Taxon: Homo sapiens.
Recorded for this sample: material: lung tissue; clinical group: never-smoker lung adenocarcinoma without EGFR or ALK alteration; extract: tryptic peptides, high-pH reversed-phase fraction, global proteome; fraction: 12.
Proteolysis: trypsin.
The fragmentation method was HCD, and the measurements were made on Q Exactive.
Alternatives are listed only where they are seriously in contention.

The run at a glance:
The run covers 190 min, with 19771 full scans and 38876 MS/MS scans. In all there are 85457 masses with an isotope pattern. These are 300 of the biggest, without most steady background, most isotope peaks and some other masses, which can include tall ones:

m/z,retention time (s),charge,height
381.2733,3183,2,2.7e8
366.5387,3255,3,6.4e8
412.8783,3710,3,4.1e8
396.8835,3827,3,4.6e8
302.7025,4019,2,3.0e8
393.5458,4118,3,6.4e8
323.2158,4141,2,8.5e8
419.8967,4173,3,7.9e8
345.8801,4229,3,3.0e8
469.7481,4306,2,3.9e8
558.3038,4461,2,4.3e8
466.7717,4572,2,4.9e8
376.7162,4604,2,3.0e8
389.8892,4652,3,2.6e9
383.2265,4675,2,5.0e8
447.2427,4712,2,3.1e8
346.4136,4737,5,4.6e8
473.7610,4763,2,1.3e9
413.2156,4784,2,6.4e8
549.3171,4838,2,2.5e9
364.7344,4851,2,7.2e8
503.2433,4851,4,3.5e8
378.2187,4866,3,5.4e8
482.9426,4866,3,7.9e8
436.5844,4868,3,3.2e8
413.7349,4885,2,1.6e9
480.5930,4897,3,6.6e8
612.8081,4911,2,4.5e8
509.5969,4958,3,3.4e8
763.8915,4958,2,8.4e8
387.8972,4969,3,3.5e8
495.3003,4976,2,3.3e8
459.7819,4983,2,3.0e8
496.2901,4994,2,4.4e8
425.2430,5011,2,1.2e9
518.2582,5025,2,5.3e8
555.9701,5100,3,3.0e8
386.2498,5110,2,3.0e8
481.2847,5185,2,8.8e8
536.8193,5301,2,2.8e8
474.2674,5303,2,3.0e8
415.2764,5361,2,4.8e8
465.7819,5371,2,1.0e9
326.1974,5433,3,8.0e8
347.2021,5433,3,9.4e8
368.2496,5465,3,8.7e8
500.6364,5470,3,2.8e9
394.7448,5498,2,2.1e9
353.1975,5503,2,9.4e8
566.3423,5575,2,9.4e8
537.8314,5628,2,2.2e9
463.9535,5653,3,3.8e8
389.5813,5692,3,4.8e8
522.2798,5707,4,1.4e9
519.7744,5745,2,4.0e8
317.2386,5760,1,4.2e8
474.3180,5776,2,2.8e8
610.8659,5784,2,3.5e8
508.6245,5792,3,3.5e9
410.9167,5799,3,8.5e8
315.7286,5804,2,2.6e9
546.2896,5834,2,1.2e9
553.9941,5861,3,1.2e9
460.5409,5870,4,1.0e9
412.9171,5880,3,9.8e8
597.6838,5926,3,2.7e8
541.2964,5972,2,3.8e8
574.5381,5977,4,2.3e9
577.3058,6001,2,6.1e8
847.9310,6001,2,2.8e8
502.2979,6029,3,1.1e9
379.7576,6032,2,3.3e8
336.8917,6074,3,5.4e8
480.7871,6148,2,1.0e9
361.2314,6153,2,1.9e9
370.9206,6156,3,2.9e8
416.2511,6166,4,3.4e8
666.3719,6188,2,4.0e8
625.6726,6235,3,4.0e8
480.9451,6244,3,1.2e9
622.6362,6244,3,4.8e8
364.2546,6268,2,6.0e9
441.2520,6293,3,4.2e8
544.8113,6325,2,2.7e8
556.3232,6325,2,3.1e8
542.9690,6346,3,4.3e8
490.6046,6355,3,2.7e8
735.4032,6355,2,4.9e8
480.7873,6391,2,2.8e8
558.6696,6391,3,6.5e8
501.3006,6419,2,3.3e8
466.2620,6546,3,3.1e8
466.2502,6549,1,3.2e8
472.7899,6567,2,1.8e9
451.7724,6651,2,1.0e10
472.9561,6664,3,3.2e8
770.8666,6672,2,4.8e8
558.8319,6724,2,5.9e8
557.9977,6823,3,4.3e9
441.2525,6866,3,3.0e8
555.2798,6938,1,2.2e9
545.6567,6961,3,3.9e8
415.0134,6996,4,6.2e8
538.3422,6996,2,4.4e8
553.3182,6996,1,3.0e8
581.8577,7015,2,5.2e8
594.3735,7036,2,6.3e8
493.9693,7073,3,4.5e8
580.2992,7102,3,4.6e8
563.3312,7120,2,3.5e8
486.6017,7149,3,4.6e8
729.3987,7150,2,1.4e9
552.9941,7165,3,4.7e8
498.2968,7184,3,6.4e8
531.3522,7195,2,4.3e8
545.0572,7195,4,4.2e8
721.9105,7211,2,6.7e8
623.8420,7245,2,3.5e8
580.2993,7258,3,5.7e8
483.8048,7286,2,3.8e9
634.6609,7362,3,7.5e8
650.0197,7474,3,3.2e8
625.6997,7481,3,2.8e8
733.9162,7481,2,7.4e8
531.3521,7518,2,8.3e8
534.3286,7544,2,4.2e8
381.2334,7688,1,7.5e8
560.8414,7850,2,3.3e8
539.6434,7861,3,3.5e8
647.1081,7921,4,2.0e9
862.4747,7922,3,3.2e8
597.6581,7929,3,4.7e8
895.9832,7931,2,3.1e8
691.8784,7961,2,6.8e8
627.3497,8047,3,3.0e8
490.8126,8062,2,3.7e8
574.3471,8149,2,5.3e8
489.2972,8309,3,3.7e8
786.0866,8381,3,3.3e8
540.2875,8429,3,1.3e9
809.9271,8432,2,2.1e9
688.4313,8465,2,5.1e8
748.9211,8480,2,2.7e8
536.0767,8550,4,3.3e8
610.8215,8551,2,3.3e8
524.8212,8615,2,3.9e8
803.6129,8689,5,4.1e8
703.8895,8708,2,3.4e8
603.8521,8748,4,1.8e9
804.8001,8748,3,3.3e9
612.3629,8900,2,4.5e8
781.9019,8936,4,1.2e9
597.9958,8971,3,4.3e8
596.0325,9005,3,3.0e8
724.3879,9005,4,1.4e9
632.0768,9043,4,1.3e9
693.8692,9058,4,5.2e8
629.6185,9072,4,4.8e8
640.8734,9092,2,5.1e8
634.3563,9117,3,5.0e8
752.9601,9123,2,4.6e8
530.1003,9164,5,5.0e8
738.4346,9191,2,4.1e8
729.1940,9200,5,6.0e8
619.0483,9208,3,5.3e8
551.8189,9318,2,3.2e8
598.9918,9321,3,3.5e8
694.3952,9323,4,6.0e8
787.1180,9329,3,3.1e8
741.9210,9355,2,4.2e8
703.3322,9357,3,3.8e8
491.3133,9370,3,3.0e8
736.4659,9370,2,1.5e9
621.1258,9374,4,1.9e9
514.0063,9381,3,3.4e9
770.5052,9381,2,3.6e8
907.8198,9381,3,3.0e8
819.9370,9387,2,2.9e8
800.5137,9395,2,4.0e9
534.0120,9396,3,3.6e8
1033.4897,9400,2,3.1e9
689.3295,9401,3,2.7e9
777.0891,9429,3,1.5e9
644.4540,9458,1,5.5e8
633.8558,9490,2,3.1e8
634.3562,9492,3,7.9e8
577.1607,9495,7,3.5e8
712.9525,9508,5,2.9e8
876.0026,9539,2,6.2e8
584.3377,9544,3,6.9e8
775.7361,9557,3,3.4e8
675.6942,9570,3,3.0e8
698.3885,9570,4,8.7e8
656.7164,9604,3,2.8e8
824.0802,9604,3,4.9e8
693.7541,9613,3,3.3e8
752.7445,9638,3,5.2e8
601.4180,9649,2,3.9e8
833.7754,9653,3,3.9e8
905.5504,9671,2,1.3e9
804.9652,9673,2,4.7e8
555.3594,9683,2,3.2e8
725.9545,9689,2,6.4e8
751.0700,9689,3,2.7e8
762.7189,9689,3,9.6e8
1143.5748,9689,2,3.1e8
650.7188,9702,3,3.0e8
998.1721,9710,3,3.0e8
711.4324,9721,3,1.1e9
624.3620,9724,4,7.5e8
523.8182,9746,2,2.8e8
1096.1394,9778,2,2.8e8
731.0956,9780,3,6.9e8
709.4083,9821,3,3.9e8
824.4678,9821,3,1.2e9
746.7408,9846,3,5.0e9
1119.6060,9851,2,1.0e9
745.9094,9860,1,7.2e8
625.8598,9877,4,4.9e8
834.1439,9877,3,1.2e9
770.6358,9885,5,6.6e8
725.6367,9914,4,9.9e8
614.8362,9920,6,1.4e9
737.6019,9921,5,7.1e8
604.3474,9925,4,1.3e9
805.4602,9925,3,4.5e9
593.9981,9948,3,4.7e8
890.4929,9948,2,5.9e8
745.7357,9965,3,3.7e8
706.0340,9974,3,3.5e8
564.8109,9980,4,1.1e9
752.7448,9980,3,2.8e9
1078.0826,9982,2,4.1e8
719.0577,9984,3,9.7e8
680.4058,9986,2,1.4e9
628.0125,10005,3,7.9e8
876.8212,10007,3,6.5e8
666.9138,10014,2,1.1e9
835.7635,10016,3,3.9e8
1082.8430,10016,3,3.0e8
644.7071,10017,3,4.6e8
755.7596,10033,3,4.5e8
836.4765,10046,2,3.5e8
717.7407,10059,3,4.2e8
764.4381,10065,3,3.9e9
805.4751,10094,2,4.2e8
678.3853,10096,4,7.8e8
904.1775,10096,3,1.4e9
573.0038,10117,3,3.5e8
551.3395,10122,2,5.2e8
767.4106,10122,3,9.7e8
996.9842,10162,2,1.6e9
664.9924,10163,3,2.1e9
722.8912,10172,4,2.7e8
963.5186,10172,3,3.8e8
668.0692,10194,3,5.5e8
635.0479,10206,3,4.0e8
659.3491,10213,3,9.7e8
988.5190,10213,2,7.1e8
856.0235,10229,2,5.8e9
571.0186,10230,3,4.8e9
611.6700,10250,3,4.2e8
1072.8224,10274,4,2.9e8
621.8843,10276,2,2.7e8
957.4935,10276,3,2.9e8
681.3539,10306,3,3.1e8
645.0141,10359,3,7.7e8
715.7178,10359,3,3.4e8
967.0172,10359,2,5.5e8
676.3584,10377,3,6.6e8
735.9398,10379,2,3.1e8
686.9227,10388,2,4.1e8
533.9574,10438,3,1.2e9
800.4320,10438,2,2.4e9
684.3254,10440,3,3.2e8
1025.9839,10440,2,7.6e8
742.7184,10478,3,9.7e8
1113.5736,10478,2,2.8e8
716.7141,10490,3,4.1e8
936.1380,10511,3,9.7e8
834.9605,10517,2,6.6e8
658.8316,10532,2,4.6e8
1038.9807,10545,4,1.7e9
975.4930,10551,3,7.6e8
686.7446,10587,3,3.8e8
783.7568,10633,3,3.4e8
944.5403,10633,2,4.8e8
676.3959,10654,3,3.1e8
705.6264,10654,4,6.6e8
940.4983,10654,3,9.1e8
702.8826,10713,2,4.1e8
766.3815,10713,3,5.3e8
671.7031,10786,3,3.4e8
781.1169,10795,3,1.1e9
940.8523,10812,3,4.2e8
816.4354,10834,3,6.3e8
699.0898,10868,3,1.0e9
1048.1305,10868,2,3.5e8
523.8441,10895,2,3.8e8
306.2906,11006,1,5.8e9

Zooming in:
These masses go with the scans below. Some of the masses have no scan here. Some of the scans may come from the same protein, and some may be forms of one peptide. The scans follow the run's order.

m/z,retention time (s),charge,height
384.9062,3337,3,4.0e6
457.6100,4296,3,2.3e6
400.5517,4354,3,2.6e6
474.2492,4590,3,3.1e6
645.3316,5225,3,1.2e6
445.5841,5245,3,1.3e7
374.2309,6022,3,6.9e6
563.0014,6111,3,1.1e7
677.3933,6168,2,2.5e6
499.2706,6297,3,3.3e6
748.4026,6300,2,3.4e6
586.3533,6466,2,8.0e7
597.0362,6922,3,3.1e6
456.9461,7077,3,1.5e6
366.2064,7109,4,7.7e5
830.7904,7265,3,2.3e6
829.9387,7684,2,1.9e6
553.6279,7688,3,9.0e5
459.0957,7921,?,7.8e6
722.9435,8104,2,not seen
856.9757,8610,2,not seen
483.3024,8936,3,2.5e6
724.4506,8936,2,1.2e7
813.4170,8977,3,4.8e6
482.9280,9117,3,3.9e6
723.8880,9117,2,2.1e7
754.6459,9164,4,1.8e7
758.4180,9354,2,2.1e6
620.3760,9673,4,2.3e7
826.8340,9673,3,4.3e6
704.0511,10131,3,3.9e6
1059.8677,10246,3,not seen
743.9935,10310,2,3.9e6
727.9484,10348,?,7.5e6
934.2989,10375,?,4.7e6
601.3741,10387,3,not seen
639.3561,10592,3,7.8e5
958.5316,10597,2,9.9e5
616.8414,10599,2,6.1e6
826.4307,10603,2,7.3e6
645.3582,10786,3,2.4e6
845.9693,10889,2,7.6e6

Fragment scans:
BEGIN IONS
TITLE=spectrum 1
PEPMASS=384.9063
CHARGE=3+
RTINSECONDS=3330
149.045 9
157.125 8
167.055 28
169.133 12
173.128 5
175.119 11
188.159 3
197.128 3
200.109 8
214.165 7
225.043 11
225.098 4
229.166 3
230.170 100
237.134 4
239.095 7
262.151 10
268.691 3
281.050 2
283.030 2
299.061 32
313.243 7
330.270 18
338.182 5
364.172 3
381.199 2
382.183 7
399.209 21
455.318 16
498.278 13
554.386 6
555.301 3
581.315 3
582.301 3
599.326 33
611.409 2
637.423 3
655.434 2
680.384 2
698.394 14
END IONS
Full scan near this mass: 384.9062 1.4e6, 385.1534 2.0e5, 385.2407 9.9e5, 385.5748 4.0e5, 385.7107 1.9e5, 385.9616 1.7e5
ID: K[+229.1629]PVTVHSR (confidence 0.95)
Assigned peaks: 230.170: tag ion, 599.326: y5, 399.209: y3, 330.270: a1, 455.318: b2, 698.394: y6, 498.278: y4, 169.133: int. PV-CO, 175.119: y1, 262.151: y2, 200.109: y3++, 382.183: y3-NH3, 554.386: b3, 338.182: int. TVH, 237.134: int. VH, 225.098: int. HS, 268.691: b3-H2O++, 581.315: y5-H2O, 637.423: b4-H2O, 197.128: int. PV, 582.301: y5-NH3, 680.384: y6-H2O, 655.434: b4, 381.199: y3-H2O

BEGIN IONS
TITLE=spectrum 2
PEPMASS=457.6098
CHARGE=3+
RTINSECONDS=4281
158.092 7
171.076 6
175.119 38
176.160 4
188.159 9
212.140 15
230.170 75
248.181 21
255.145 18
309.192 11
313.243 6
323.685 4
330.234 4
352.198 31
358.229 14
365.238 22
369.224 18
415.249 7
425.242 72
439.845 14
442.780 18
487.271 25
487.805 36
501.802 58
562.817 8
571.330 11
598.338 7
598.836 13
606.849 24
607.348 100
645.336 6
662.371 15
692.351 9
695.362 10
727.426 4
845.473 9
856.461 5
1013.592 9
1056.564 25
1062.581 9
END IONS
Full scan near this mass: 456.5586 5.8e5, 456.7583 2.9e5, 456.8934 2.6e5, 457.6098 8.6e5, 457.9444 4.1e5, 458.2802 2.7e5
ID: [+229.1629]-QEASK[+229.1629]PPR (confidence 0.99)
Assigned peaks: 230.170: tag ion, 501.802: b5++, 175.119: y1, 352.198: y3-NH3, 487.271: b2, 255.145: y2-NH3, 369.224: y3, 442.780: y6++, 358.229: b1, 1013.592: y7, 158.092: y1-NH3, 645.336: b4, 330.234: a1

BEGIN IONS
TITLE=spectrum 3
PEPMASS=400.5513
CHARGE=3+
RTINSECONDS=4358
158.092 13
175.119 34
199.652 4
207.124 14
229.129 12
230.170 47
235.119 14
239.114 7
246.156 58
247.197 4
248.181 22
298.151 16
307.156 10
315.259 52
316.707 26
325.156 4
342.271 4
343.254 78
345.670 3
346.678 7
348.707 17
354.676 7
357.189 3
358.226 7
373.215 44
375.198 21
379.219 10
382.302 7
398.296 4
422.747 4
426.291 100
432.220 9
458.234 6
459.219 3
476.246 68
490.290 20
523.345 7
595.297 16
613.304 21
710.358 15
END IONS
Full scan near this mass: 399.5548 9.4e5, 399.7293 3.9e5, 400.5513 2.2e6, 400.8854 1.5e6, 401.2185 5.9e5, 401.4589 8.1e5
ID: [+229.1629]-IM[+15.9949]PHTEAR (confidence 0.99)
Assigned peaks: 426.291: b2-CH4SO, 343.254: b1, 476.246: y4, 246.156: y2, 315.259: a1, 230.170: tag ion, 175.119: y1, 613.304: y5, 375.198: y3, 490.290: b2, 595.297: y5-H2O, 298.151: y5-H2O++, 710.358: y6, 235.119: int. PH, 207.124: int. PH-CO, 158.092: y1-NH3, 229.129: y2-NH3, 379.219: p-CH4SO+++, 307.156: y5++, 523.345: b3-CH4SO, 346.678: y6-H2O++, 239.114: int. HT, 458.234: y4-H2O, 459.219: y4-NH3, 357.189: y3-H2O

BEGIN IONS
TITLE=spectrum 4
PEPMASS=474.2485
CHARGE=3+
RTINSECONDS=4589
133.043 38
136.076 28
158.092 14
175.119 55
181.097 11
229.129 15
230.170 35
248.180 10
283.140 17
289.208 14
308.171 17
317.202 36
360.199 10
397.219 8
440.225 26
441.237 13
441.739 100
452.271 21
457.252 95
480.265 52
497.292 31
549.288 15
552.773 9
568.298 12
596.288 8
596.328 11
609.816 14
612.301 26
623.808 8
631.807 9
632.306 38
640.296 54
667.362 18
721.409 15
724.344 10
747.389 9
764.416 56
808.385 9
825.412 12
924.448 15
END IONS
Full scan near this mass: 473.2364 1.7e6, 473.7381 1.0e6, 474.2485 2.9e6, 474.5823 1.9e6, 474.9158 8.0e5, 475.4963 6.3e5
ID: [+229.1629]-SYC[+57.0215]PARPGQR (confidence 0.99)
Assigned peaks: 457.252: y4, 764.416: y7-NH3, 175.119: y1, 640.296: b3, 480.265: b2, 133.043: imm. C(cam), 317.202: b1, 230.170: tag ion, 136.076: imm. Y, 612.301: a3, 440.225: y4-NH3, 452.271: a2, 667.362: y6-NH3, 283.140: int. PGQ, 229.129: y4++, 924.448: y8-NH3, 158.092: y1-NH3, 289.208: a1, 596.328: y5-NH3, 360.199: y3, 552.773: y9++, 808.385: b5, 623.808: b9++

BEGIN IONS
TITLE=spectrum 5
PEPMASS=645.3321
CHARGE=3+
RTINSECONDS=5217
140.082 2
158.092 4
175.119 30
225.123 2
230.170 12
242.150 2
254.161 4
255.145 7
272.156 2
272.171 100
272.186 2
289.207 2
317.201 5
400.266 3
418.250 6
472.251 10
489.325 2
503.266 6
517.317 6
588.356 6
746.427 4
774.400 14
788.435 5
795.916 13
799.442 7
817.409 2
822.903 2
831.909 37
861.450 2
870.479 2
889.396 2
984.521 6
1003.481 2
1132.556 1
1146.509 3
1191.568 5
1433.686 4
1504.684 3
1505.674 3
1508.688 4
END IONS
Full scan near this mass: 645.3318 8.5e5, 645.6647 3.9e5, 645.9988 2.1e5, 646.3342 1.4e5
ID: [+229.1629]-STVAGESGSADTVRDPR (confidence 0.99)
Assigned peaks: 272.171: y2, 831.909: b15++, 175.119: y1, 774.400: b14++, 230.170: tag ion, 472.251: int. DTVR, 255.145: y2-NH3, 418.250: b2, 588.356: b4, 517.317: b3, 1191.568: b11, 317.201: b1, 254.161: y2-H2O, 158.092: y1-NH3, 272.156: y4++, 489.325: a3, 289.207: a1, 822.903: b15-H2O++, 861.450: b7

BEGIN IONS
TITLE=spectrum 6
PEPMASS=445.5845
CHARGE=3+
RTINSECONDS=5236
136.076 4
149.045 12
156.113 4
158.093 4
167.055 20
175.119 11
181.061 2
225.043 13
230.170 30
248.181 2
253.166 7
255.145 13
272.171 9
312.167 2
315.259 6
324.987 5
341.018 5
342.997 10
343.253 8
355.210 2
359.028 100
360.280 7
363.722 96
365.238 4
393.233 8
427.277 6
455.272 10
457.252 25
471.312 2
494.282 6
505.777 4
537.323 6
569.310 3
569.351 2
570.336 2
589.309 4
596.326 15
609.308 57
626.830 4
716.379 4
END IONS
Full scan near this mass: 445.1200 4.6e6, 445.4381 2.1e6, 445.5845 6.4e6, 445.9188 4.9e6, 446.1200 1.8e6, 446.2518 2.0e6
ID: [+229.1629]-YTDIRGQPR (confidence 0.99)
Assigned peaks: 363.722: y6++, 609.308: b3, 230.170: tag ion, 457.252: y4, 596.326: y5-NH3, 255.145: y2-NH3, 175.119: y1, 455.272: int. IRGQ, 272.171: y2, 393.233: b1, 494.282: b2, 365.238: a1, 136.076: imm. Y, 158.093: y1-NH3, 355.210: y6-NH3++

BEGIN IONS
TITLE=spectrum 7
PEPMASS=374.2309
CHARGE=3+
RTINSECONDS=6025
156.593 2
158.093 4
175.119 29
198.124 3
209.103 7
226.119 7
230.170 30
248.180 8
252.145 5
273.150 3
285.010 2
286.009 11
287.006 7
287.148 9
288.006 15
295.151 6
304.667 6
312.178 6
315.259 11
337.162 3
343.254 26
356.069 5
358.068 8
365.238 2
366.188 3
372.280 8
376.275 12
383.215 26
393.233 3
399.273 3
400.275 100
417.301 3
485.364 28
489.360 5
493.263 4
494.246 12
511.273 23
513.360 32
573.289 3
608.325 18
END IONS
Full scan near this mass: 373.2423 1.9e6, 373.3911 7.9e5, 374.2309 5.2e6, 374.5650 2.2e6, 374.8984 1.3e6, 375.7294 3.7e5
ID: [+229.1629]-LGIPQAHR (confidence 0.99)
Assigned peaks: 400.275: b2, 513.360: b3, 230.170: tag ion, 175.119: y1, 485.364: a3, 383.215: y3, 343.254: b1, 511.273: y4, 608.325: y5, 494.246: y4-NH3, 315.259: a1, 372.280: a2, 226.119: int. PQ, 209.103: int. AH, 295.151: y2-NH3, 312.178: y2, 304.667: y5++, 158.093: y1-NH3, 493.263: y4-H2O, 366.188: y3-NH3, 337.162: int. QAH, 198.124: int. PQ-CO, 156.593: y2++

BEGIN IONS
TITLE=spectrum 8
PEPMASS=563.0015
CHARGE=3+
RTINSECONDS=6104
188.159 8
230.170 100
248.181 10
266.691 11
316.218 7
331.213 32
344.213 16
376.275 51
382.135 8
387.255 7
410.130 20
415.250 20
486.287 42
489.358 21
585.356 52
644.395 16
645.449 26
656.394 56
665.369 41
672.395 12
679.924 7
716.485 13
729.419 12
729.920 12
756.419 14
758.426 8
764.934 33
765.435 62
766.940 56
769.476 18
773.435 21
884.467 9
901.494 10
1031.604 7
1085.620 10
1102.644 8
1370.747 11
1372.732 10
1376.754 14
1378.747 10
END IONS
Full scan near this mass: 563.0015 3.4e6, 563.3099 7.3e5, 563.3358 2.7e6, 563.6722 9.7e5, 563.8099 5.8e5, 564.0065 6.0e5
ID: [+229.1629]-NAAVALQEERK[+229.1629] (confidence 0.99)
Assigned peaks: 230.170: tag ion, 656.394: b5, 585.356: b4, 376.275: y1, 486.287: b3, 331.213: y3++, 773.435: y4-NH3, 415.250: b2, 769.476: b6, 644.395: y3-NH3, 344.213: b1, 672.395: y10++, 266.691: y2++, 901.494: y5-NH3, 1085.620: y7-NH3, 1102.644: y7, 1031.604: y6, 316.218: a1, 387.255: a2

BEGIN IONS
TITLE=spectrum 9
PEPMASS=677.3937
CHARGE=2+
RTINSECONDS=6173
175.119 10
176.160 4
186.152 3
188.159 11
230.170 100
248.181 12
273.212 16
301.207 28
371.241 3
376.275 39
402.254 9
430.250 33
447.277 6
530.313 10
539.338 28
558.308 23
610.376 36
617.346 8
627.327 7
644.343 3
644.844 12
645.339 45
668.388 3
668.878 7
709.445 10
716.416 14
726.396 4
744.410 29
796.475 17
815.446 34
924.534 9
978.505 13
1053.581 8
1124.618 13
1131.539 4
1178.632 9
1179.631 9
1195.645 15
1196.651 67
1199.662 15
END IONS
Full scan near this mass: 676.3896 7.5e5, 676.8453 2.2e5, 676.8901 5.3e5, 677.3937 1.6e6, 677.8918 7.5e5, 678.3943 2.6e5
ID: [+229.1629]-AEQSVAYK[+229.1629] (confidence 0.99)
Assigned peaks: 230.170: tag ion, 645.339: b4, 376.275: y1, 610.376: y3, 815.446: b6, 430.250: b2, 744.410: b5, 539.338: y2, 301.207: b1, 558.308: b3, 796.475: y5, 273.212: a1, 716.416: a5, 978.505: b7, 530.313: a3, 709.445: y4, 402.254: a2, 924.534: y6, 617.346: a4, 1053.581: y7, 668.878: p-NH3++, 627.327: b4-H2O, 726.396: b5-H2O, 668.388: p-H2O++

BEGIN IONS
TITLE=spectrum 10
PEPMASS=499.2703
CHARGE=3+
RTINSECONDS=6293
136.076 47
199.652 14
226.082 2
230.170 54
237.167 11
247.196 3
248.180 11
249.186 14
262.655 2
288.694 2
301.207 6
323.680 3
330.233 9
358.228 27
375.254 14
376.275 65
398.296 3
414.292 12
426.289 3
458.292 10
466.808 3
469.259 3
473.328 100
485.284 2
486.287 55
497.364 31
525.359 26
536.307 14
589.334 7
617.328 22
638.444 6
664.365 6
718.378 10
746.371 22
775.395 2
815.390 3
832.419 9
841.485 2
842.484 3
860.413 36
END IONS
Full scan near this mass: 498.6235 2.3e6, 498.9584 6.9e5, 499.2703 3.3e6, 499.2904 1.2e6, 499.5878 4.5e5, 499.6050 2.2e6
ID: [+229.1629]-QQMENYPK[+229.1629] (confidence 0.99)
Assigned peaks: 473.328: y2, 376.275: y1, 486.287: b2, 230.170: tag ion, 136.076: imm. Y, 860.413: b5, 358.228: b1, 617.328: b3, 746.371: b4, 237.167: y2++, 718.378: a4, 458.292: a2, 330.233: a1, 832.419: a5, 589.334: a3, 469.259: b2-NH3

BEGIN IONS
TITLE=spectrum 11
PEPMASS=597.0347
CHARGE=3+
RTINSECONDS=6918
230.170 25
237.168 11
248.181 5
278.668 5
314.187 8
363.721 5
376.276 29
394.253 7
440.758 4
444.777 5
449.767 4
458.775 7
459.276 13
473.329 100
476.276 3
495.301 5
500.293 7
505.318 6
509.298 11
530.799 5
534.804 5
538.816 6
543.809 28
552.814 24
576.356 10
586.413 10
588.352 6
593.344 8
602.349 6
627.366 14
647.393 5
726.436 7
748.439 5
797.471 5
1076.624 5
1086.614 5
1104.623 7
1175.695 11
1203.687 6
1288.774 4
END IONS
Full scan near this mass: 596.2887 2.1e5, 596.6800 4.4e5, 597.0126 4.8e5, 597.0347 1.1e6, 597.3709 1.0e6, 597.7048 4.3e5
ID: [+229.1629]-RQTSLTTSVIPK[+229.1629] (confidence 0.99)
Assigned peaks: 473.329: y2, 376.276: y1, 543.809: b8-H2O++, 230.170: tag ion, 552.814: b8++, 509.298: b7++, 1175.695: a9, 237.168: y2++, 586.413: y3, 593.344: b9-H2O++, 1104.623: b8, 500.293: b7-H2O++, 458.775: b6++, 602.349: b9++, 1203.687: b9, 1086.614: b8-H2O, 1076.624: a8, 449.767: b6-H2O++

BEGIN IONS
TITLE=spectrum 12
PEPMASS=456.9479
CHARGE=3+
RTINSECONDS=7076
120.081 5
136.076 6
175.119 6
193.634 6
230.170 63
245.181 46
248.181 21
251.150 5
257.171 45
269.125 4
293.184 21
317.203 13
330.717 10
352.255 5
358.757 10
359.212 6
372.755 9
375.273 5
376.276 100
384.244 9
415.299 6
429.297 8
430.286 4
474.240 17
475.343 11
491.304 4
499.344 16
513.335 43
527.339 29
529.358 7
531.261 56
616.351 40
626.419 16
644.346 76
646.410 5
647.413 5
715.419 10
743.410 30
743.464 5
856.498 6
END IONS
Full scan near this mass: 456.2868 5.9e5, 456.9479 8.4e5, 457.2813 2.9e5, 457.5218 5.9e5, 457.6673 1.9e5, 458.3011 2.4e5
ID: [+229.1629]-EDGLVLHK[+229.1629] (confidence 0.99)
Assigned peaks: 376.276: y1, 644.346: b4, 230.170: tag ion, 531.261: b3, 257.171: y2++, 513.335: y2, 616.351: a4, 743.410: b5, 474.240: b2, 626.419: y3, 715.419: a5, 359.212: b1, 856.498: b6, 251.150: int. LH

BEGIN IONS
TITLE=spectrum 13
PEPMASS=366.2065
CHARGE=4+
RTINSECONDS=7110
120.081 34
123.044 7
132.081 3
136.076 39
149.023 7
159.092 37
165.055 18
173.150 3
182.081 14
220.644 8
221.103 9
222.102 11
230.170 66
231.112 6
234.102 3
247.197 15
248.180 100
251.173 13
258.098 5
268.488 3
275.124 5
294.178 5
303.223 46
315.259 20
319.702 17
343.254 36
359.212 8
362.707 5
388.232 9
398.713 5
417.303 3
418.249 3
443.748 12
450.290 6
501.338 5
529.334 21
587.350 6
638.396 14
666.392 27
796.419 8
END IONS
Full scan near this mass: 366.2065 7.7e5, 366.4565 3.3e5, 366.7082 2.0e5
ID: not identified

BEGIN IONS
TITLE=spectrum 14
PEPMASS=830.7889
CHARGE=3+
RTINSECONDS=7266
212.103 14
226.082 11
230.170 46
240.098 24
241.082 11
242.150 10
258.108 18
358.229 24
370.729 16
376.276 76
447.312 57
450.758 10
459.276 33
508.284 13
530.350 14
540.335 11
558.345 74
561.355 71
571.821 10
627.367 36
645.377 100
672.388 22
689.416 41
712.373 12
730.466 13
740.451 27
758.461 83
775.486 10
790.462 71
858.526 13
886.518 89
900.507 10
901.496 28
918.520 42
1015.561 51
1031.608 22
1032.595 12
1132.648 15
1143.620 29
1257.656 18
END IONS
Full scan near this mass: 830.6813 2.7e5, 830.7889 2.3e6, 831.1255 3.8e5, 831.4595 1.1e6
ID: [+229.1629]-QTVSLQEQNTTLQTQNAK[+229.1629] (confidence 0.99)
Assigned peaks: 645.377: b4, 886.518: b6, 758.461: b5, 376.276: y1, 558.345: b3, 790.462: y5, 561.355: y3, 447.312: y2, 1015.561: b7, 230.170: tag ion, 918.520: y6, 689.416: y4, 627.367: b4-H2O, 459.276: b2, 1143.620: b8, 901.496: y6-NH3, 740.451: b5-H2O, 240.098: int. QE-H2O, 358.229: b1, 1031.608: y7, 672.388: y4-NH3, 258.108: int. QE, 1257.656: b9, 1132.648: y8, 530.350: a3, 730.466: a5, 858.526: a6, 540.335: b3-H2O, 900.507: y6-H2O, 450.758: y6-H2O++, 242.150: int. LQ

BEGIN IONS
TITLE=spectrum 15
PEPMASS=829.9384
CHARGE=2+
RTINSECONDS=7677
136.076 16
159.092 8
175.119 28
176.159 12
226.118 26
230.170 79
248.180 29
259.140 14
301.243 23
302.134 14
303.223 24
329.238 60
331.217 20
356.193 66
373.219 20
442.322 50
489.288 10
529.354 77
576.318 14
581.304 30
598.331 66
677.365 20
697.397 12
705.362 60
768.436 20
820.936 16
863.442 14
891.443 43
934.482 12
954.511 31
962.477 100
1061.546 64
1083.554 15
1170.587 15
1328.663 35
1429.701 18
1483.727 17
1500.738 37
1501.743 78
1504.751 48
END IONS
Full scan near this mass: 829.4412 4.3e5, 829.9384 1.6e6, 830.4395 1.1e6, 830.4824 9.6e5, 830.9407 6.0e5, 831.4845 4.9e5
ID: [+229.1629]-TGTSEWAVPQPTR (confidence 0.99)
Assigned peaks: 962.477: b7, 230.170: tag ion, 598.331: y5, 356.193: y3-NH3, 1061.546: b8, 705.362: b5, 891.443: b6, 1328.663: y12, 954.511: y8, 581.304: y5-NH3, 175.119: y1, 226.118: int. PQ, 303.223: a1, 768.436: y7, 677.365: a5, 373.219: y3, 331.217: b1, 820.936: p-H2O++, 1083.554: y9, 1170.587: y10, 576.318: b4, 259.140: y2-NH3, 863.442: a6, 697.397: y6, 934.482: a7, 489.288: b3, 159.092: imm. W

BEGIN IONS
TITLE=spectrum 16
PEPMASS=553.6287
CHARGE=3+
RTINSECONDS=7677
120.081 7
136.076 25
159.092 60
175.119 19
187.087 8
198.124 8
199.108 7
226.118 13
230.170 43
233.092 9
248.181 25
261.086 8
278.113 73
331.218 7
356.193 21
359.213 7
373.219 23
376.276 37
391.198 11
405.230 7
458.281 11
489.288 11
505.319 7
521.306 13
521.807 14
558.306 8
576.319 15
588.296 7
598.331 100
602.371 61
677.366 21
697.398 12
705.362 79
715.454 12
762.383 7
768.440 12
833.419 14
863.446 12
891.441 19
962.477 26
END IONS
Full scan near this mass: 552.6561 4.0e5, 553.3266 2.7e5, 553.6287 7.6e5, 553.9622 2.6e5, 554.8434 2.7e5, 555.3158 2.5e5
The same neutral mass as scan 15, in a different charge state and at about the same time. Shared peaks include that scan's b5, b6, b7, y1, y3, y5, y6 and y7.
ID: [+229.1629]-TGTSEWAVPQPTR (confidence 0.99)
Assigned peaks: 598.331: y5, 705.362: b5, 159.092: imm. W, 230.170: tag ion, 962.477: b7, 373.219: y3, 356.193: y3-NH3, 677.366: a5, 891.441: b6, 175.119: y1, 576.319: b4, 226.118: int. PQ, 863.446: a6, 697.398: y6, 768.440: y7, 489.288: b3, 198.124: int. PQ-CO, 558.306: b4-H2O, 331.218: b1, 199.108: int. PT

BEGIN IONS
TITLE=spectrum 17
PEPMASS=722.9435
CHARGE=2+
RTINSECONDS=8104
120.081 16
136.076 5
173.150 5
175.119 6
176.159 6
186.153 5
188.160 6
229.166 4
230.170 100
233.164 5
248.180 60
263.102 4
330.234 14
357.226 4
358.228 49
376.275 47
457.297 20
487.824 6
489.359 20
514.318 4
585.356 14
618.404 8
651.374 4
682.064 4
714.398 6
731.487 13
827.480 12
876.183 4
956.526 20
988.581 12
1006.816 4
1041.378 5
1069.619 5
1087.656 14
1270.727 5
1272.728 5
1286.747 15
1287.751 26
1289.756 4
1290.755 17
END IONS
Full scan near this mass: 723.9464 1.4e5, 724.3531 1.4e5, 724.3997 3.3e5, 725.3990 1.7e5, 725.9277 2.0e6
ID: [+229.1629]-QVQELELK[+229.1629] (confidence 0.99)
Assigned peaks: 230.170: tag ion, 358.228: b1, 376.275: y1, 489.359: y2, 956.526: b6, 457.297: b2, 585.356: b3, 1087.656: y7, 330.234: a1, 731.487: y4, 827.480: b5, 988.581: y6, 618.404: y3, 714.398: b4

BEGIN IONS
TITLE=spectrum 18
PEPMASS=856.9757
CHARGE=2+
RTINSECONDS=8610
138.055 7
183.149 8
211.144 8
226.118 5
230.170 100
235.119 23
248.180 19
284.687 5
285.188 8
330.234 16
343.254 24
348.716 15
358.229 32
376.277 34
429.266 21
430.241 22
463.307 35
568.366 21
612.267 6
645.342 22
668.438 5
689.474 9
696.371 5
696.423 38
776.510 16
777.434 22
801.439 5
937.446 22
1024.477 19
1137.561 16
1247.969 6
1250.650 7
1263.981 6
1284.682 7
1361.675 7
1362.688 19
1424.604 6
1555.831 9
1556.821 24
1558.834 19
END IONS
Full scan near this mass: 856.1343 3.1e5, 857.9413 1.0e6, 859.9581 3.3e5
ID: [+229.1629]-QASEYESLISK[+229.1629] (confidence 0.99)
Assigned peaks: 230.170: tag ion, 463.307: y2, 376.277: y1, 358.229: b1, 937.446: b6, 645.342: b4, 429.266: b2, 1024.477: b7, 776.510: y5, 330.234: a1, 1137.561: b8, 689.474: y4, 1250.650: b9, 1284.682: y9
Probable co-eluting peptide: [+229.1629]-LPQQPLVAEPTAEGEPHLPTGR/3 at m/z 856.13, with 430.241: y4, 568.366: b3, 696.423: b4, 777.434: y7, 1361.675: y13

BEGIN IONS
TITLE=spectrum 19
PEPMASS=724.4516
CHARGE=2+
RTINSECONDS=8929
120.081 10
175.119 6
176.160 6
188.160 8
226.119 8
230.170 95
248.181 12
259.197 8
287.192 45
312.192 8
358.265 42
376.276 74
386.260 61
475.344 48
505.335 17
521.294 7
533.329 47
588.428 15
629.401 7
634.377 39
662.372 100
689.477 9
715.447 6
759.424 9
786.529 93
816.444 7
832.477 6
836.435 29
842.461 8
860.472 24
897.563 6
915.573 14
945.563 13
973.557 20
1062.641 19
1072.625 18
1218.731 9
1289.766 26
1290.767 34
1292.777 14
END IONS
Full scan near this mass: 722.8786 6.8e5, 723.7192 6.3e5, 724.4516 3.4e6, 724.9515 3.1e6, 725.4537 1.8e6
ID: [+229.1629]-GVFEPTIVK[+229.1629] (confidence 0.99)
Assigned peaks: 662.372: b4, 230.170: tag ion, 786.529: y5, 376.276: y1, 386.260: b2, 475.344: y2, 533.329: b3, 287.192: b1, 358.265: a2, 634.377: a4, 860.472: b6, 973.557: b7, 1062.641: y7, 1072.625: b8, 505.335: a3, 588.428: y3, 915.573: y6, 945.563: a7, 120.081: imm. F, 689.477: y4, 759.424: b5, 312.192: int. PTI, 842.461: b6-H2O, 259.197: a1, 897.563: y6-H2O, 832.477: a6, 715.447: p-H2O++

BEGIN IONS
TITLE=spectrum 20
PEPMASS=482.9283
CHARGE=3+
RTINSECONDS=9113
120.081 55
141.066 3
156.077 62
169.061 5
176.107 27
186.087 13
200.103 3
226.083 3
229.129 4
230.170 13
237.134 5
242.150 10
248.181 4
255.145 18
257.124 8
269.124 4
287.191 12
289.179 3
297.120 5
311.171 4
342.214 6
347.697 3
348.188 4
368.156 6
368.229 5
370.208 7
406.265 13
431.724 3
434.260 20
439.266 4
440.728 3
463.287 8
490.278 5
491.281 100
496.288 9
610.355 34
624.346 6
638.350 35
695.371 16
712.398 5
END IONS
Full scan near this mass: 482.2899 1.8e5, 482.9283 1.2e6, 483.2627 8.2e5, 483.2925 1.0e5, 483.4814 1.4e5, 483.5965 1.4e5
ID: [+229.1629]-GFGFGQGAGALVH (confidence 0.99)
Assigned peaks: 491.281: b3, 156.077: y1, 120.081: imm. F, 638.350: b4, 610.355: a4, 434.260: b2, 255.145: y2, 695.371: b5, 230.170: tag ion, 406.265: a2, 186.087: int. GQ, 287.191: b1, 242.150: int. GAL, 496.288: y5, 257.124: int. QGA, 463.287: a3, 624.346: y7, 368.229: y3, 237.134: y2-H2O, 439.266: y4, 200.103: int. AGA

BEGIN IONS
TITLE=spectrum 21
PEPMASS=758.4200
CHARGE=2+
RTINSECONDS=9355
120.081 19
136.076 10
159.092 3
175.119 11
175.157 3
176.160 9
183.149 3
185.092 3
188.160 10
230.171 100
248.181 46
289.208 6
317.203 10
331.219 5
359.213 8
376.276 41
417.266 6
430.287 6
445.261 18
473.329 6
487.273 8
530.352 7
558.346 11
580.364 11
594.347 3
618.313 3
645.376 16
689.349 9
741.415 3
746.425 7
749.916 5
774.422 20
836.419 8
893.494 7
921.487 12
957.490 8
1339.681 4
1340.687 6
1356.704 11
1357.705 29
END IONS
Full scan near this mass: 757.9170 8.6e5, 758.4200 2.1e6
ID: [+229.1629]-EQMAFVGFK[+229.1629] at M+1 (confidence 0.90)
Assigned peaks: 230.171: tag ion, 376.276: y1, 120.081: imm. F, 580.364: y3, 689.349: b4, 359.213: b1, 836.419: b5, 487.273: b2, 331.219: a1, 618.313: b3

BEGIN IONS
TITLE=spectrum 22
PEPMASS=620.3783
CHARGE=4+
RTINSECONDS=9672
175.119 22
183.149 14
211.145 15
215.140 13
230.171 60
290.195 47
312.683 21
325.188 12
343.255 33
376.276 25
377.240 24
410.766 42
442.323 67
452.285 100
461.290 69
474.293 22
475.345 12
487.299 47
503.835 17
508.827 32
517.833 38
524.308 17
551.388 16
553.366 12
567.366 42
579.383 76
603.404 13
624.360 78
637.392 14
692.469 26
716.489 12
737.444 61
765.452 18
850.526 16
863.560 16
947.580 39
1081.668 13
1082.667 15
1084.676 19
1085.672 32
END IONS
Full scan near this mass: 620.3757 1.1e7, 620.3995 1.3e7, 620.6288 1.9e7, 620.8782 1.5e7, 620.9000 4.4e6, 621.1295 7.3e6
ID: [+229.1629]-LVHLQTLVLNGNPLLHAQLR (confidence 0.99)
Assigned peaks: 452.285: b6-H2O++, 624.360: y5, 579.383: b3, 461.290: b6++, 442.323: b2, 737.444: y6, 230.171: tag ion, 487.299: y4, 290.195: b3++, 410.766: b5++, 567.366: b8++, 947.580: y8, 517.833: b7++, 343.255: b1, 508.827: b7-H2O++, 692.469: b4, 474.293: y8++, 175.119: y1, 312.683: y5++, 850.526: y7, 551.388: a3, 211.145: int. PL, 183.149: int. PL-CO, 215.140: int. TL, 325.188: int. NPL

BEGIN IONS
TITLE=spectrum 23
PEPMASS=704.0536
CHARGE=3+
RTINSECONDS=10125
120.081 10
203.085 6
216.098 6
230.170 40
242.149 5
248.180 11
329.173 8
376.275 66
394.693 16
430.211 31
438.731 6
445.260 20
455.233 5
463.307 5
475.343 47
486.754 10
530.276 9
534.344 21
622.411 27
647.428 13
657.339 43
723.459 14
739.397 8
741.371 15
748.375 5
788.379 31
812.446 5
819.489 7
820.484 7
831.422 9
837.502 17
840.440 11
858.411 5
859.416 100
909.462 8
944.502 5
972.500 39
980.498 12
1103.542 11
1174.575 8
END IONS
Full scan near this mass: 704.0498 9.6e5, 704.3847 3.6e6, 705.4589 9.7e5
ID: [+229.1629]-SQPDMAIMAVNTFVK[+229.1629] (confidence 0.99)
Assigned peaks: 859.416: b6, 376.275: y1, 475.343: y2, 657.339: b4, 230.170: tag ion, 972.500: b7, 788.379: b5, 622.411: y3, 445.260: b2, 837.502: y5, 723.459: y4, 1103.542: b8, 120.081: imm. F, 831.422: a6, 1174.575: b9, 819.489: y5-H2O, 203.085: int. MA, 216.098: int. NT, 944.502: a7

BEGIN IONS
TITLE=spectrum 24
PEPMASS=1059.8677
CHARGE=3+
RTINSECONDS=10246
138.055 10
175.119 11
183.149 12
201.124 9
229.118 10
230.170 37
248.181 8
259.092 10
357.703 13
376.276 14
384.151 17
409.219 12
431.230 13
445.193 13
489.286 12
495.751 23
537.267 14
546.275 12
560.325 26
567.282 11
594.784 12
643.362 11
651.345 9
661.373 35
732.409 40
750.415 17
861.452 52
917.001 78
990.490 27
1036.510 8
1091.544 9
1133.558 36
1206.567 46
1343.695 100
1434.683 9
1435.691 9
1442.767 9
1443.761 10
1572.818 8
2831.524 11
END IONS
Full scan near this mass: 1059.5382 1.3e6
ID: [+229.1629]-ASTATAEETDIDAVEVPLPGNDVLEFSR at M+2 (confidence 0.99)
Assigned peaks: 1343.695: y12, 861.452: b7, 1206.567: b10, 732.409: b6, 230.170: tag ion, 1133.558: y10, 661.373: b5, 990.490: b8, 560.325: b4, 750.415: y6, 384.151: int. PGND, 445.193: int. TDID, 489.286: b3, 409.219: y3, 175.119: y1, 643.362: b5-H2O, 567.282: y10++, 1443.761: y13 isotope, 229.118: int. DI, 259.092: int. EE, 1091.544: b9, 1435.691: b12 isotope, 651.345: y5, 201.124: int. DI-CO, 1442.767: y13, 1434.683: b12, 1036.510: y9

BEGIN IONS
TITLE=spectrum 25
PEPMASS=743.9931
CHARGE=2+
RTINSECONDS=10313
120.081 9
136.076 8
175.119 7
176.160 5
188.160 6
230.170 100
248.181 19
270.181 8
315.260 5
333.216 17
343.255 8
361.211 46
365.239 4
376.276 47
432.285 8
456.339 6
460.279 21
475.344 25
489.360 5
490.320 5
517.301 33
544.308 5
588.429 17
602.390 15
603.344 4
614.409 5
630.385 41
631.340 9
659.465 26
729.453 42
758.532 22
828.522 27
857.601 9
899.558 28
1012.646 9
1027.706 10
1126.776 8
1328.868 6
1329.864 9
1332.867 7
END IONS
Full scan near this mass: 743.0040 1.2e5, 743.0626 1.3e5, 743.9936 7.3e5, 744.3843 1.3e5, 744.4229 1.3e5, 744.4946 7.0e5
ID: [+229.1629]-MVGLVVAIVK[+229.1629] (confidence 0.99)
Assigned peaks: 230.170: tag ion, 376.276: y1, 361.211: b1, 729.453: b5, 630.385: b4, 517.301: b3, 899.558: b7, 828.522: b6, 659.465: y4, 475.344: y2, 758.532: y5, 460.279: b2, 588.429: y3, 333.216: a1, 602.390: a4, 1027.706: y8, 1012.646: b8, 857.601: y6, 1126.776: y9, 270.181: int. VGL, 432.285: a2

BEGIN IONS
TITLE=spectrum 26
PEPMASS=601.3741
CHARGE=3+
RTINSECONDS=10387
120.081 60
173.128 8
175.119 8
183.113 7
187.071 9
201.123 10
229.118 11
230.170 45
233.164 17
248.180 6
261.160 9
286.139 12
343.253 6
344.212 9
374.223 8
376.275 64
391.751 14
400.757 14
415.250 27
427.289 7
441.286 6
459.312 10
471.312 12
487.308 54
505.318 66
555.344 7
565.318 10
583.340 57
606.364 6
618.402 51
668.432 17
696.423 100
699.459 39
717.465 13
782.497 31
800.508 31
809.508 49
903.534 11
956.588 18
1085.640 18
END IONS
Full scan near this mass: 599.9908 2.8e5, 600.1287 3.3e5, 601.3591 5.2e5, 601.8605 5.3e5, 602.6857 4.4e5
ID: [+229.1629]-SGLLVTVGEVLEK[+229.1629] (confidence 0.99)
Assigned peaks: 505.318: y2, 376.275: y1, 487.308: b3, 618.402: y3, 230.170: tag ion, 699.459: b5, 782.497: b6-H2O, 800.508: b6, 415.250: y5-NH3++, 956.588: b8, 1085.640: b9, 717.465: y4, 286.139: int. VGE, 903.534: y6, 229.118: int. EV, 201.123: int. VT, 459.312: a3, 187.071: int. GE, 374.223: b2, 173.128: int. VT-CO, 427.289: int. LLVT, 183.113: int. VT-H2O

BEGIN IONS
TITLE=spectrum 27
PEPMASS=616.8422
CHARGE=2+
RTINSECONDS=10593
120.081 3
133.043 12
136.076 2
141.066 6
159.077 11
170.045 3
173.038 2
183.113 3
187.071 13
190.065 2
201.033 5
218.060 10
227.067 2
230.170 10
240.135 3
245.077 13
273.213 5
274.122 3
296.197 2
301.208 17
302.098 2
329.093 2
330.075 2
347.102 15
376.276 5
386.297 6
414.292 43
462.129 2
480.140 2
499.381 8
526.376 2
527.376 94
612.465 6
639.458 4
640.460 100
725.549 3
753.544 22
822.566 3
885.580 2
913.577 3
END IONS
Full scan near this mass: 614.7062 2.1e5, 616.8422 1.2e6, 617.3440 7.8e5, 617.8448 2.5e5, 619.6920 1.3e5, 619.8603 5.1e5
ID: [+229.1629]-ALLLLC[+57.0215]GED (confidence 0.99)
Assigned peaks: 640.460: b4, 527.376: b3, 414.292: b2, 753.544: b5, 301.208: b1, 347.102: int. C[+57.0215]GE, 245.077: y2-H2O, 187.071: int. GE, 133.043: imm. C(cam), 159.077: int. GE-CO, 218.060: int. C[+57.0215]G, 230.170: tag ion, 499.381: a3, 386.297: a2, 612.465: a4, 273.213: a1, 913.577: b6, 274.122: int. LC[+57.0215], 725.549: a5, 329.093: int. C[+57.0215]GE-H2O, 480.140: y4, 302.098: y3-H2O, 462.129: y4-H2O, 190.065: int. C[+57.0215]G-CO, 885.580: a6

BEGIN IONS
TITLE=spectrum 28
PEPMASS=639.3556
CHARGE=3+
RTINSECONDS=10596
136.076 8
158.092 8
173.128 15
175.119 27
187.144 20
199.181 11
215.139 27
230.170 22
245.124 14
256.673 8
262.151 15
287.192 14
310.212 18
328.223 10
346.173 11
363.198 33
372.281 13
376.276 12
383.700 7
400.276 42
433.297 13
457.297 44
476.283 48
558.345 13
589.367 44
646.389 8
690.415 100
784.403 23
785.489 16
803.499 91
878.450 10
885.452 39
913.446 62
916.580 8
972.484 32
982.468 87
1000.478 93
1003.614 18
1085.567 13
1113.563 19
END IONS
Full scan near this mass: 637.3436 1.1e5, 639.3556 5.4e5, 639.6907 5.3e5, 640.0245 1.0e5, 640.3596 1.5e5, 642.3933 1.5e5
ID: [+229.1629]-GLGTD[-18.0106]EESILTLLTSR (confidence 0.55); else [+229.1629]-GLGTDE[-18.0106]ESILTLLTSR (confidence 0.30)
The site of the modification is ambiguous.
Assigned peaks for the first candidate: 690.415: y6, 1000.478: b8, 803.499: y7, 982.468: b8-H2O, 913.446: b7, 476.283: y4, 457.297: b3, 589.367: y5, 400.276: b2, 885.452: a7, 363.198: y3, 972.484: a8, 175.119: y1, 215.139: int. LT, 784.403: b6, 230.170: tag ion, 187.144: int. LT-CO, 1113.563: b9, 310.212: int. ILT-H2O, 1003.614: y9, 785.489: y7-H2O, 262.151: y2, 245.124: y2-NH3, 287.192: b1, 1085.567: a9, 372.281: a2, 558.345: b4, 346.173: y3-NH3, 328.223: int. ILT, 158.092: y1-NH3, 916.580: y8

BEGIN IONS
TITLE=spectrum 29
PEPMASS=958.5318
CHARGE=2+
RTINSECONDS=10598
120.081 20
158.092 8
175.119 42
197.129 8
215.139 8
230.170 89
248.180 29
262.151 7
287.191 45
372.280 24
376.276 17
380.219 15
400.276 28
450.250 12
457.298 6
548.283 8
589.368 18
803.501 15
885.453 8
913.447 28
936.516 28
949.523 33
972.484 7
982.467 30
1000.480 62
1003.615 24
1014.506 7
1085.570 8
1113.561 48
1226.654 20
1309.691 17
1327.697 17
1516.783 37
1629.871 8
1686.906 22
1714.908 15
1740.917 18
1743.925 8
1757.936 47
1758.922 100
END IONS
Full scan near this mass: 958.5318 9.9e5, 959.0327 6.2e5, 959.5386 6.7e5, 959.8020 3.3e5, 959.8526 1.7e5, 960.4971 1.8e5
ID: [+229.1629]-GLGTD[-18.0106]EESILTLLTSR (confidence 0.35); else [+229.1629]-GLGTDE[-18.0106]ESILTLLTSR (confidence 0.20); else [+229.1629]-GLGTDEE[-18.0106]SILTLLTSR (confidence 0.20); else [+229.1629]-GLGT[-18.0106]DEESILTLLTSR (confidence 0.10)
The site of the modification is ambiguous.
Assigned peaks for the first candidate: 230.170: tag ion, 1000.480: b8, 1113.561: b9, 287.191: b1, 175.119: y1, 1516.783: y14, 949.523: p-H2O++, 982.467: b8-H2O, 400.276: b2, 913.447: b7, 372.280: a2, 1003.615: y9, 1226.654: b10, 589.368: y5, 1309.691: b11-H2O, 1327.697: b11, 803.501: y7, 1085.570: a9, 197.129: int. LT-H2O, 215.139: int. LT, 1629.871: y15, 158.092: y1-NH3, 885.453: a7, 262.151: y2, 972.484: a8, 457.298: b3

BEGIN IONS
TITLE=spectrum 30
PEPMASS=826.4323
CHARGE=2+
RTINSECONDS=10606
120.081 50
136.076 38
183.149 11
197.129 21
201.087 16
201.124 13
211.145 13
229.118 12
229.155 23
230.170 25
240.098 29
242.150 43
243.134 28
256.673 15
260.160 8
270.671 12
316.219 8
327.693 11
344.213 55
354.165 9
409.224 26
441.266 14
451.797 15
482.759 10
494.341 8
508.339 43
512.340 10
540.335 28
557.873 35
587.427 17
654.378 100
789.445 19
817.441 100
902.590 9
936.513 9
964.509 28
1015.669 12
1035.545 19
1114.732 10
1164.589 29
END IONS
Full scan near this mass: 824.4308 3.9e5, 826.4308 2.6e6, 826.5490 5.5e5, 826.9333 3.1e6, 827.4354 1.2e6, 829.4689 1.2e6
ID: [+229.1629]-NPVNYFAEVEQI (confidence 0.50); else [+229.1629]-NPVNYFAEVEQL (confidence 0.50)
These differ only by I and L, which have the same mass.
Assigned peaks for the first candidate: 654.378: b4, 817.441: b5, 344.213: b1, 120.081: imm. F, 242.150: y2-H2O, 136.076: imm. Y, 1164.589: b8, 540.335: b3, 964.509: b6, 243.134: y2-NH3, 230.170: tag ion, 197.129: int. PV, 1035.545: b7, 789.445: a5, 201.087: int. AE, 441.266: b2, 201.124: int. EV-CO, 229.118: int. EV, 512.340: a3, 936.513: a6, 316.219: a1, 260.160: y2

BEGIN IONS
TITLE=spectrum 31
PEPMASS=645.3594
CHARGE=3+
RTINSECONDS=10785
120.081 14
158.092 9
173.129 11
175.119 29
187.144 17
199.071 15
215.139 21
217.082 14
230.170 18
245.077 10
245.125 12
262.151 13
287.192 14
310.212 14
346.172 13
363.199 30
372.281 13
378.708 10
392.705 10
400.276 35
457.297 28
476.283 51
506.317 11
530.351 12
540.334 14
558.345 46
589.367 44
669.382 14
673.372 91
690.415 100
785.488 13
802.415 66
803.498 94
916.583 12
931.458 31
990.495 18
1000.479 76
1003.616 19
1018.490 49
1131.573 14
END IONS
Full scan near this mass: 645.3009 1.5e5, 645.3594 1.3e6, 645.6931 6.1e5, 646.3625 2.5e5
ID: [+229.1629]-GLGTDEESILTLLTSR (confidence 0.99)
Assigned peaks: 690.415: y6, 803.498: y7, 673.372: b5, 1000.479: b8-H2O, 802.415: b6, 476.283: y4, 1018.490: b8, 558.345: b4, 589.367: y5, 400.276: b2, 931.458: b7, 363.199: y3, 175.119: y1, 457.297: b3, 215.139: int. LT, 1003.616: y9, 990.495: a8, 230.170: tag ion, 187.144: int. LT-CO, 199.071: int. TD-H2O, 287.192: b1, 540.334: b4-H2O, 1131.573: b9, 217.082: int. TD, 262.151: y2, 372.281: a2, 785.488: y7-H2O, 346.172: y3-NH3, 530.351: a4, 916.583: y8, 245.125: y2-NH3, 245.077: int. DE, 158.092: y1-NH3

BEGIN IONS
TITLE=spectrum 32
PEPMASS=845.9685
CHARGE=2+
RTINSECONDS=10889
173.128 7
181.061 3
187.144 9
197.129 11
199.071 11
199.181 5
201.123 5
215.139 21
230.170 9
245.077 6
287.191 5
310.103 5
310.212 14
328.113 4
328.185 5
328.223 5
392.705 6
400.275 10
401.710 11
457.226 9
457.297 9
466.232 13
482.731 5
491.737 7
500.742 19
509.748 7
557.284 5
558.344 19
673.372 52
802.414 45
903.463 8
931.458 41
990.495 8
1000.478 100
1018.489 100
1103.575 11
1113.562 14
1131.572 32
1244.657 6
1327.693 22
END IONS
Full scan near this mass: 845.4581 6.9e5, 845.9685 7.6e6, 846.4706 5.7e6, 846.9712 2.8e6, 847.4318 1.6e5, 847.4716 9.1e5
Compared with scan 31, the neutral mass is about 243.13 Da lighter. Shared peaks include scan 31's b2, b3, b4, b5, b6, b7, b8 and b9.
ID: [+229.1629]-GLGTDEESILTLLT (confidence 0.99)
Assigned peaks: 1000.478: b8-H2O, 1018.489: b8, 673.372: b5, 802.414: b6, 931.458: b7, 1131.572: b9, 1327.693: b11-H2O, 215.139: y2-H2O, 558.344: b4, 1113.562: b9-H2O, 1103.575: a9, 400.275: b2, 230.170: tag ion, 457.297: b3, 903.463: a7, 990.495: a8, 173.128: int. SI-CO, 1244.657: b10, 245.077: int. DE, 328.223: y3-H2O, 201.123: int. SI, 287.191: b1

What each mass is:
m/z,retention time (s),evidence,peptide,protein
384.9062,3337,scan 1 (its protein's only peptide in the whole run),K[+229.1629]PVTVHSR,RPL19 (rests on one peptide)
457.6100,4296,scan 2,[+229.1629]-QEASK[+229.1629]PPR,MISP
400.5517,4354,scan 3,[+229.1629]-IM[+15.9949]PHTEAR,ACSF2
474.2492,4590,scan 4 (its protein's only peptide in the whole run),[+229.1629]-SYC[+57.0215]PARPGQR,HSPA12B (rests on one peptide)
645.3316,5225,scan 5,[+229.1629]-STVAGESGSADTVRDPR,CAT
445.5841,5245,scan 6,[+229.1629]-YTDIRGQPR,TCP1
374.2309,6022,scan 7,[+229.1629]-LGIPQAHR,MISP
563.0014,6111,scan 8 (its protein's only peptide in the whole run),[+229.1629]-NAAVALQEERK[+229.1629],ACAD8 (rests on one peptide)
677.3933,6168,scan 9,[+229.1629]-AEQSVAYK[+229.1629],SEL1L3
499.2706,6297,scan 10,[+229.1629]-QQMENYPK[+229.1629],CD63
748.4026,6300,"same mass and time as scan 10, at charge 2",[+229.1629]-QQMENYPK[+229.1629],CD63
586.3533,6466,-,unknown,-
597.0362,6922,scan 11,[+229.1629]-RQTSLTTSVIPK[+229.1629],SEL1L3
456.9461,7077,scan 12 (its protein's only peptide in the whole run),[+229.1629]-EDGLVLHK[+229.1629],TRIT1 (rests on one peptide)
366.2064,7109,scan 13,unknown,-
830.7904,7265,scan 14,[+229.1629]-QTVSLQEQNTTLQTQNAK[+229.1629],CCDC88A
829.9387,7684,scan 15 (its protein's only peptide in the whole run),[+229.1629]-TGTSEWAVPQPTR,ITSN2 (rests on one peptide)
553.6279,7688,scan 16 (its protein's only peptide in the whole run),[+229.1629]-TGTSEWAVPQPTR,ITSN2 (rests on one peptide)
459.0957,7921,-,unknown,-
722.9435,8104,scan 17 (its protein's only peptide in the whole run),[+229.1629]-QVQELELK[+229.1629],NOS1AP (rests on one peptide)
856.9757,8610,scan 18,[+229.1629]-QASEYESLISK[+229.1629],CCDC88A
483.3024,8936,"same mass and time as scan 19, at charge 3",[+229.1629]-GVFEPTIVK[+229.1629],TCP1
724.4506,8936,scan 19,[+229.1629]-GVFEPTIVK[+229.1629],TCP1
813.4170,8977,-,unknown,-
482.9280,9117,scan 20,[+229.1629]-GFGFGQGAGALVH,CSRP1
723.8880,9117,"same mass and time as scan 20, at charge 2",[+229.1629]-GFGFGQGAGALVH,CSRP1
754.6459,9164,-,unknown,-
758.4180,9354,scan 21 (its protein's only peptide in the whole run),[+229.1629]-EQMAFVGFK[+229.1629] at M+1,CEMIP (rests on one peptide)
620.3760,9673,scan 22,[+229.1629]-LVHLQTLVLNGNPLLHAQLR,FLII
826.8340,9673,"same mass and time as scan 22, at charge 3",[+229.1629]-LVHLQTLVLNGNPLLHAQLR,FLII
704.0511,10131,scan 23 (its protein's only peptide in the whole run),[+229.1629]-SQPDMAIMAVNTFVK[+229.1629],AP1B1 (rests on one peptide)
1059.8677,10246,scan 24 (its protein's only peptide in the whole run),[+229.1629]-ASTATAEETDIDAVEVPLPGNDVLEFSR at M+2,NOS1AP (rests on one peptide)
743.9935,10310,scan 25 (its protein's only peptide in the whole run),[+229.1629]-MVGLVVAIVK[+229.1629],PUS1 (rests on one peptide)
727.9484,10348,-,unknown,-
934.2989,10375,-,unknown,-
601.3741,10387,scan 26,[+229.1629]-SGLLVTVGEVLEK[+229.1629],PRRC1
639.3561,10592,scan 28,[+229.1629]-GLGTD[-18.0106]EESILTLLTSR (site uncertain),ANXA5
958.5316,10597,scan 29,[+229.1629]-GLGTD[-18.0106]EESILTLLTSR (site uncertain),ANXA5
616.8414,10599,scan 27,[+229.1629]-ALLLLC[+57.0215]GED,ANXA5
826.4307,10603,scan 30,[+229.1629]-NPVNYFAEVEQI (I or L uncertain),CAT
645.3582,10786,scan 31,[+229.1629]-GLGTDEESILTLLTSR,ANXA5
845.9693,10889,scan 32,[+229.1629]-GLGTDEESILTLLT,ANXA5

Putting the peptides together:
- Scans 2 and 7: 2 peptides of Mitotic interactor and substrate of PLK1 (MISP, Q8IVT2). These scans cover residues 10-17 and 482-489 of its 679 residues.
- Scans 5 and 30: 2 peptides of Catalase (CAT, P04040). These scans cover residues 114-130 and 321-332 of its 527 residues.
- Scans 6 and 19: 2 peptides of T-complex protein 1 subunit alpha (TCP1, P17987). These scans cover residues 181-189 and 502-510 of its 556 residues.
- Scans 9 and 11: 2 peptides of Protein sel-1 homolog 3 (SEL1L3, Q68CR1). These scans cover residues 62-81 of its 1132 residues.
- Scans 14 and 18: 2 peptides of Girdin (CCDC88A, Q3V6T2). These scans cover residues 1089-1106 and 1170-1180 of its 1871 residues.
- Scans 17 and 24: 2 peptides of Carboxyl-terminal PDZ ligand of neuronal nitric oxide synthase protein (NOS1AP, O75052). These scans cover residues 208-235 and 355-362 of its 506 residues.
- Scans 27, 28, 29, 31 and 32: 3 peptides of Annexin A5 (ANXA5, P08758). These scans cover residues 30-45 and 311-319 of its 320 residues.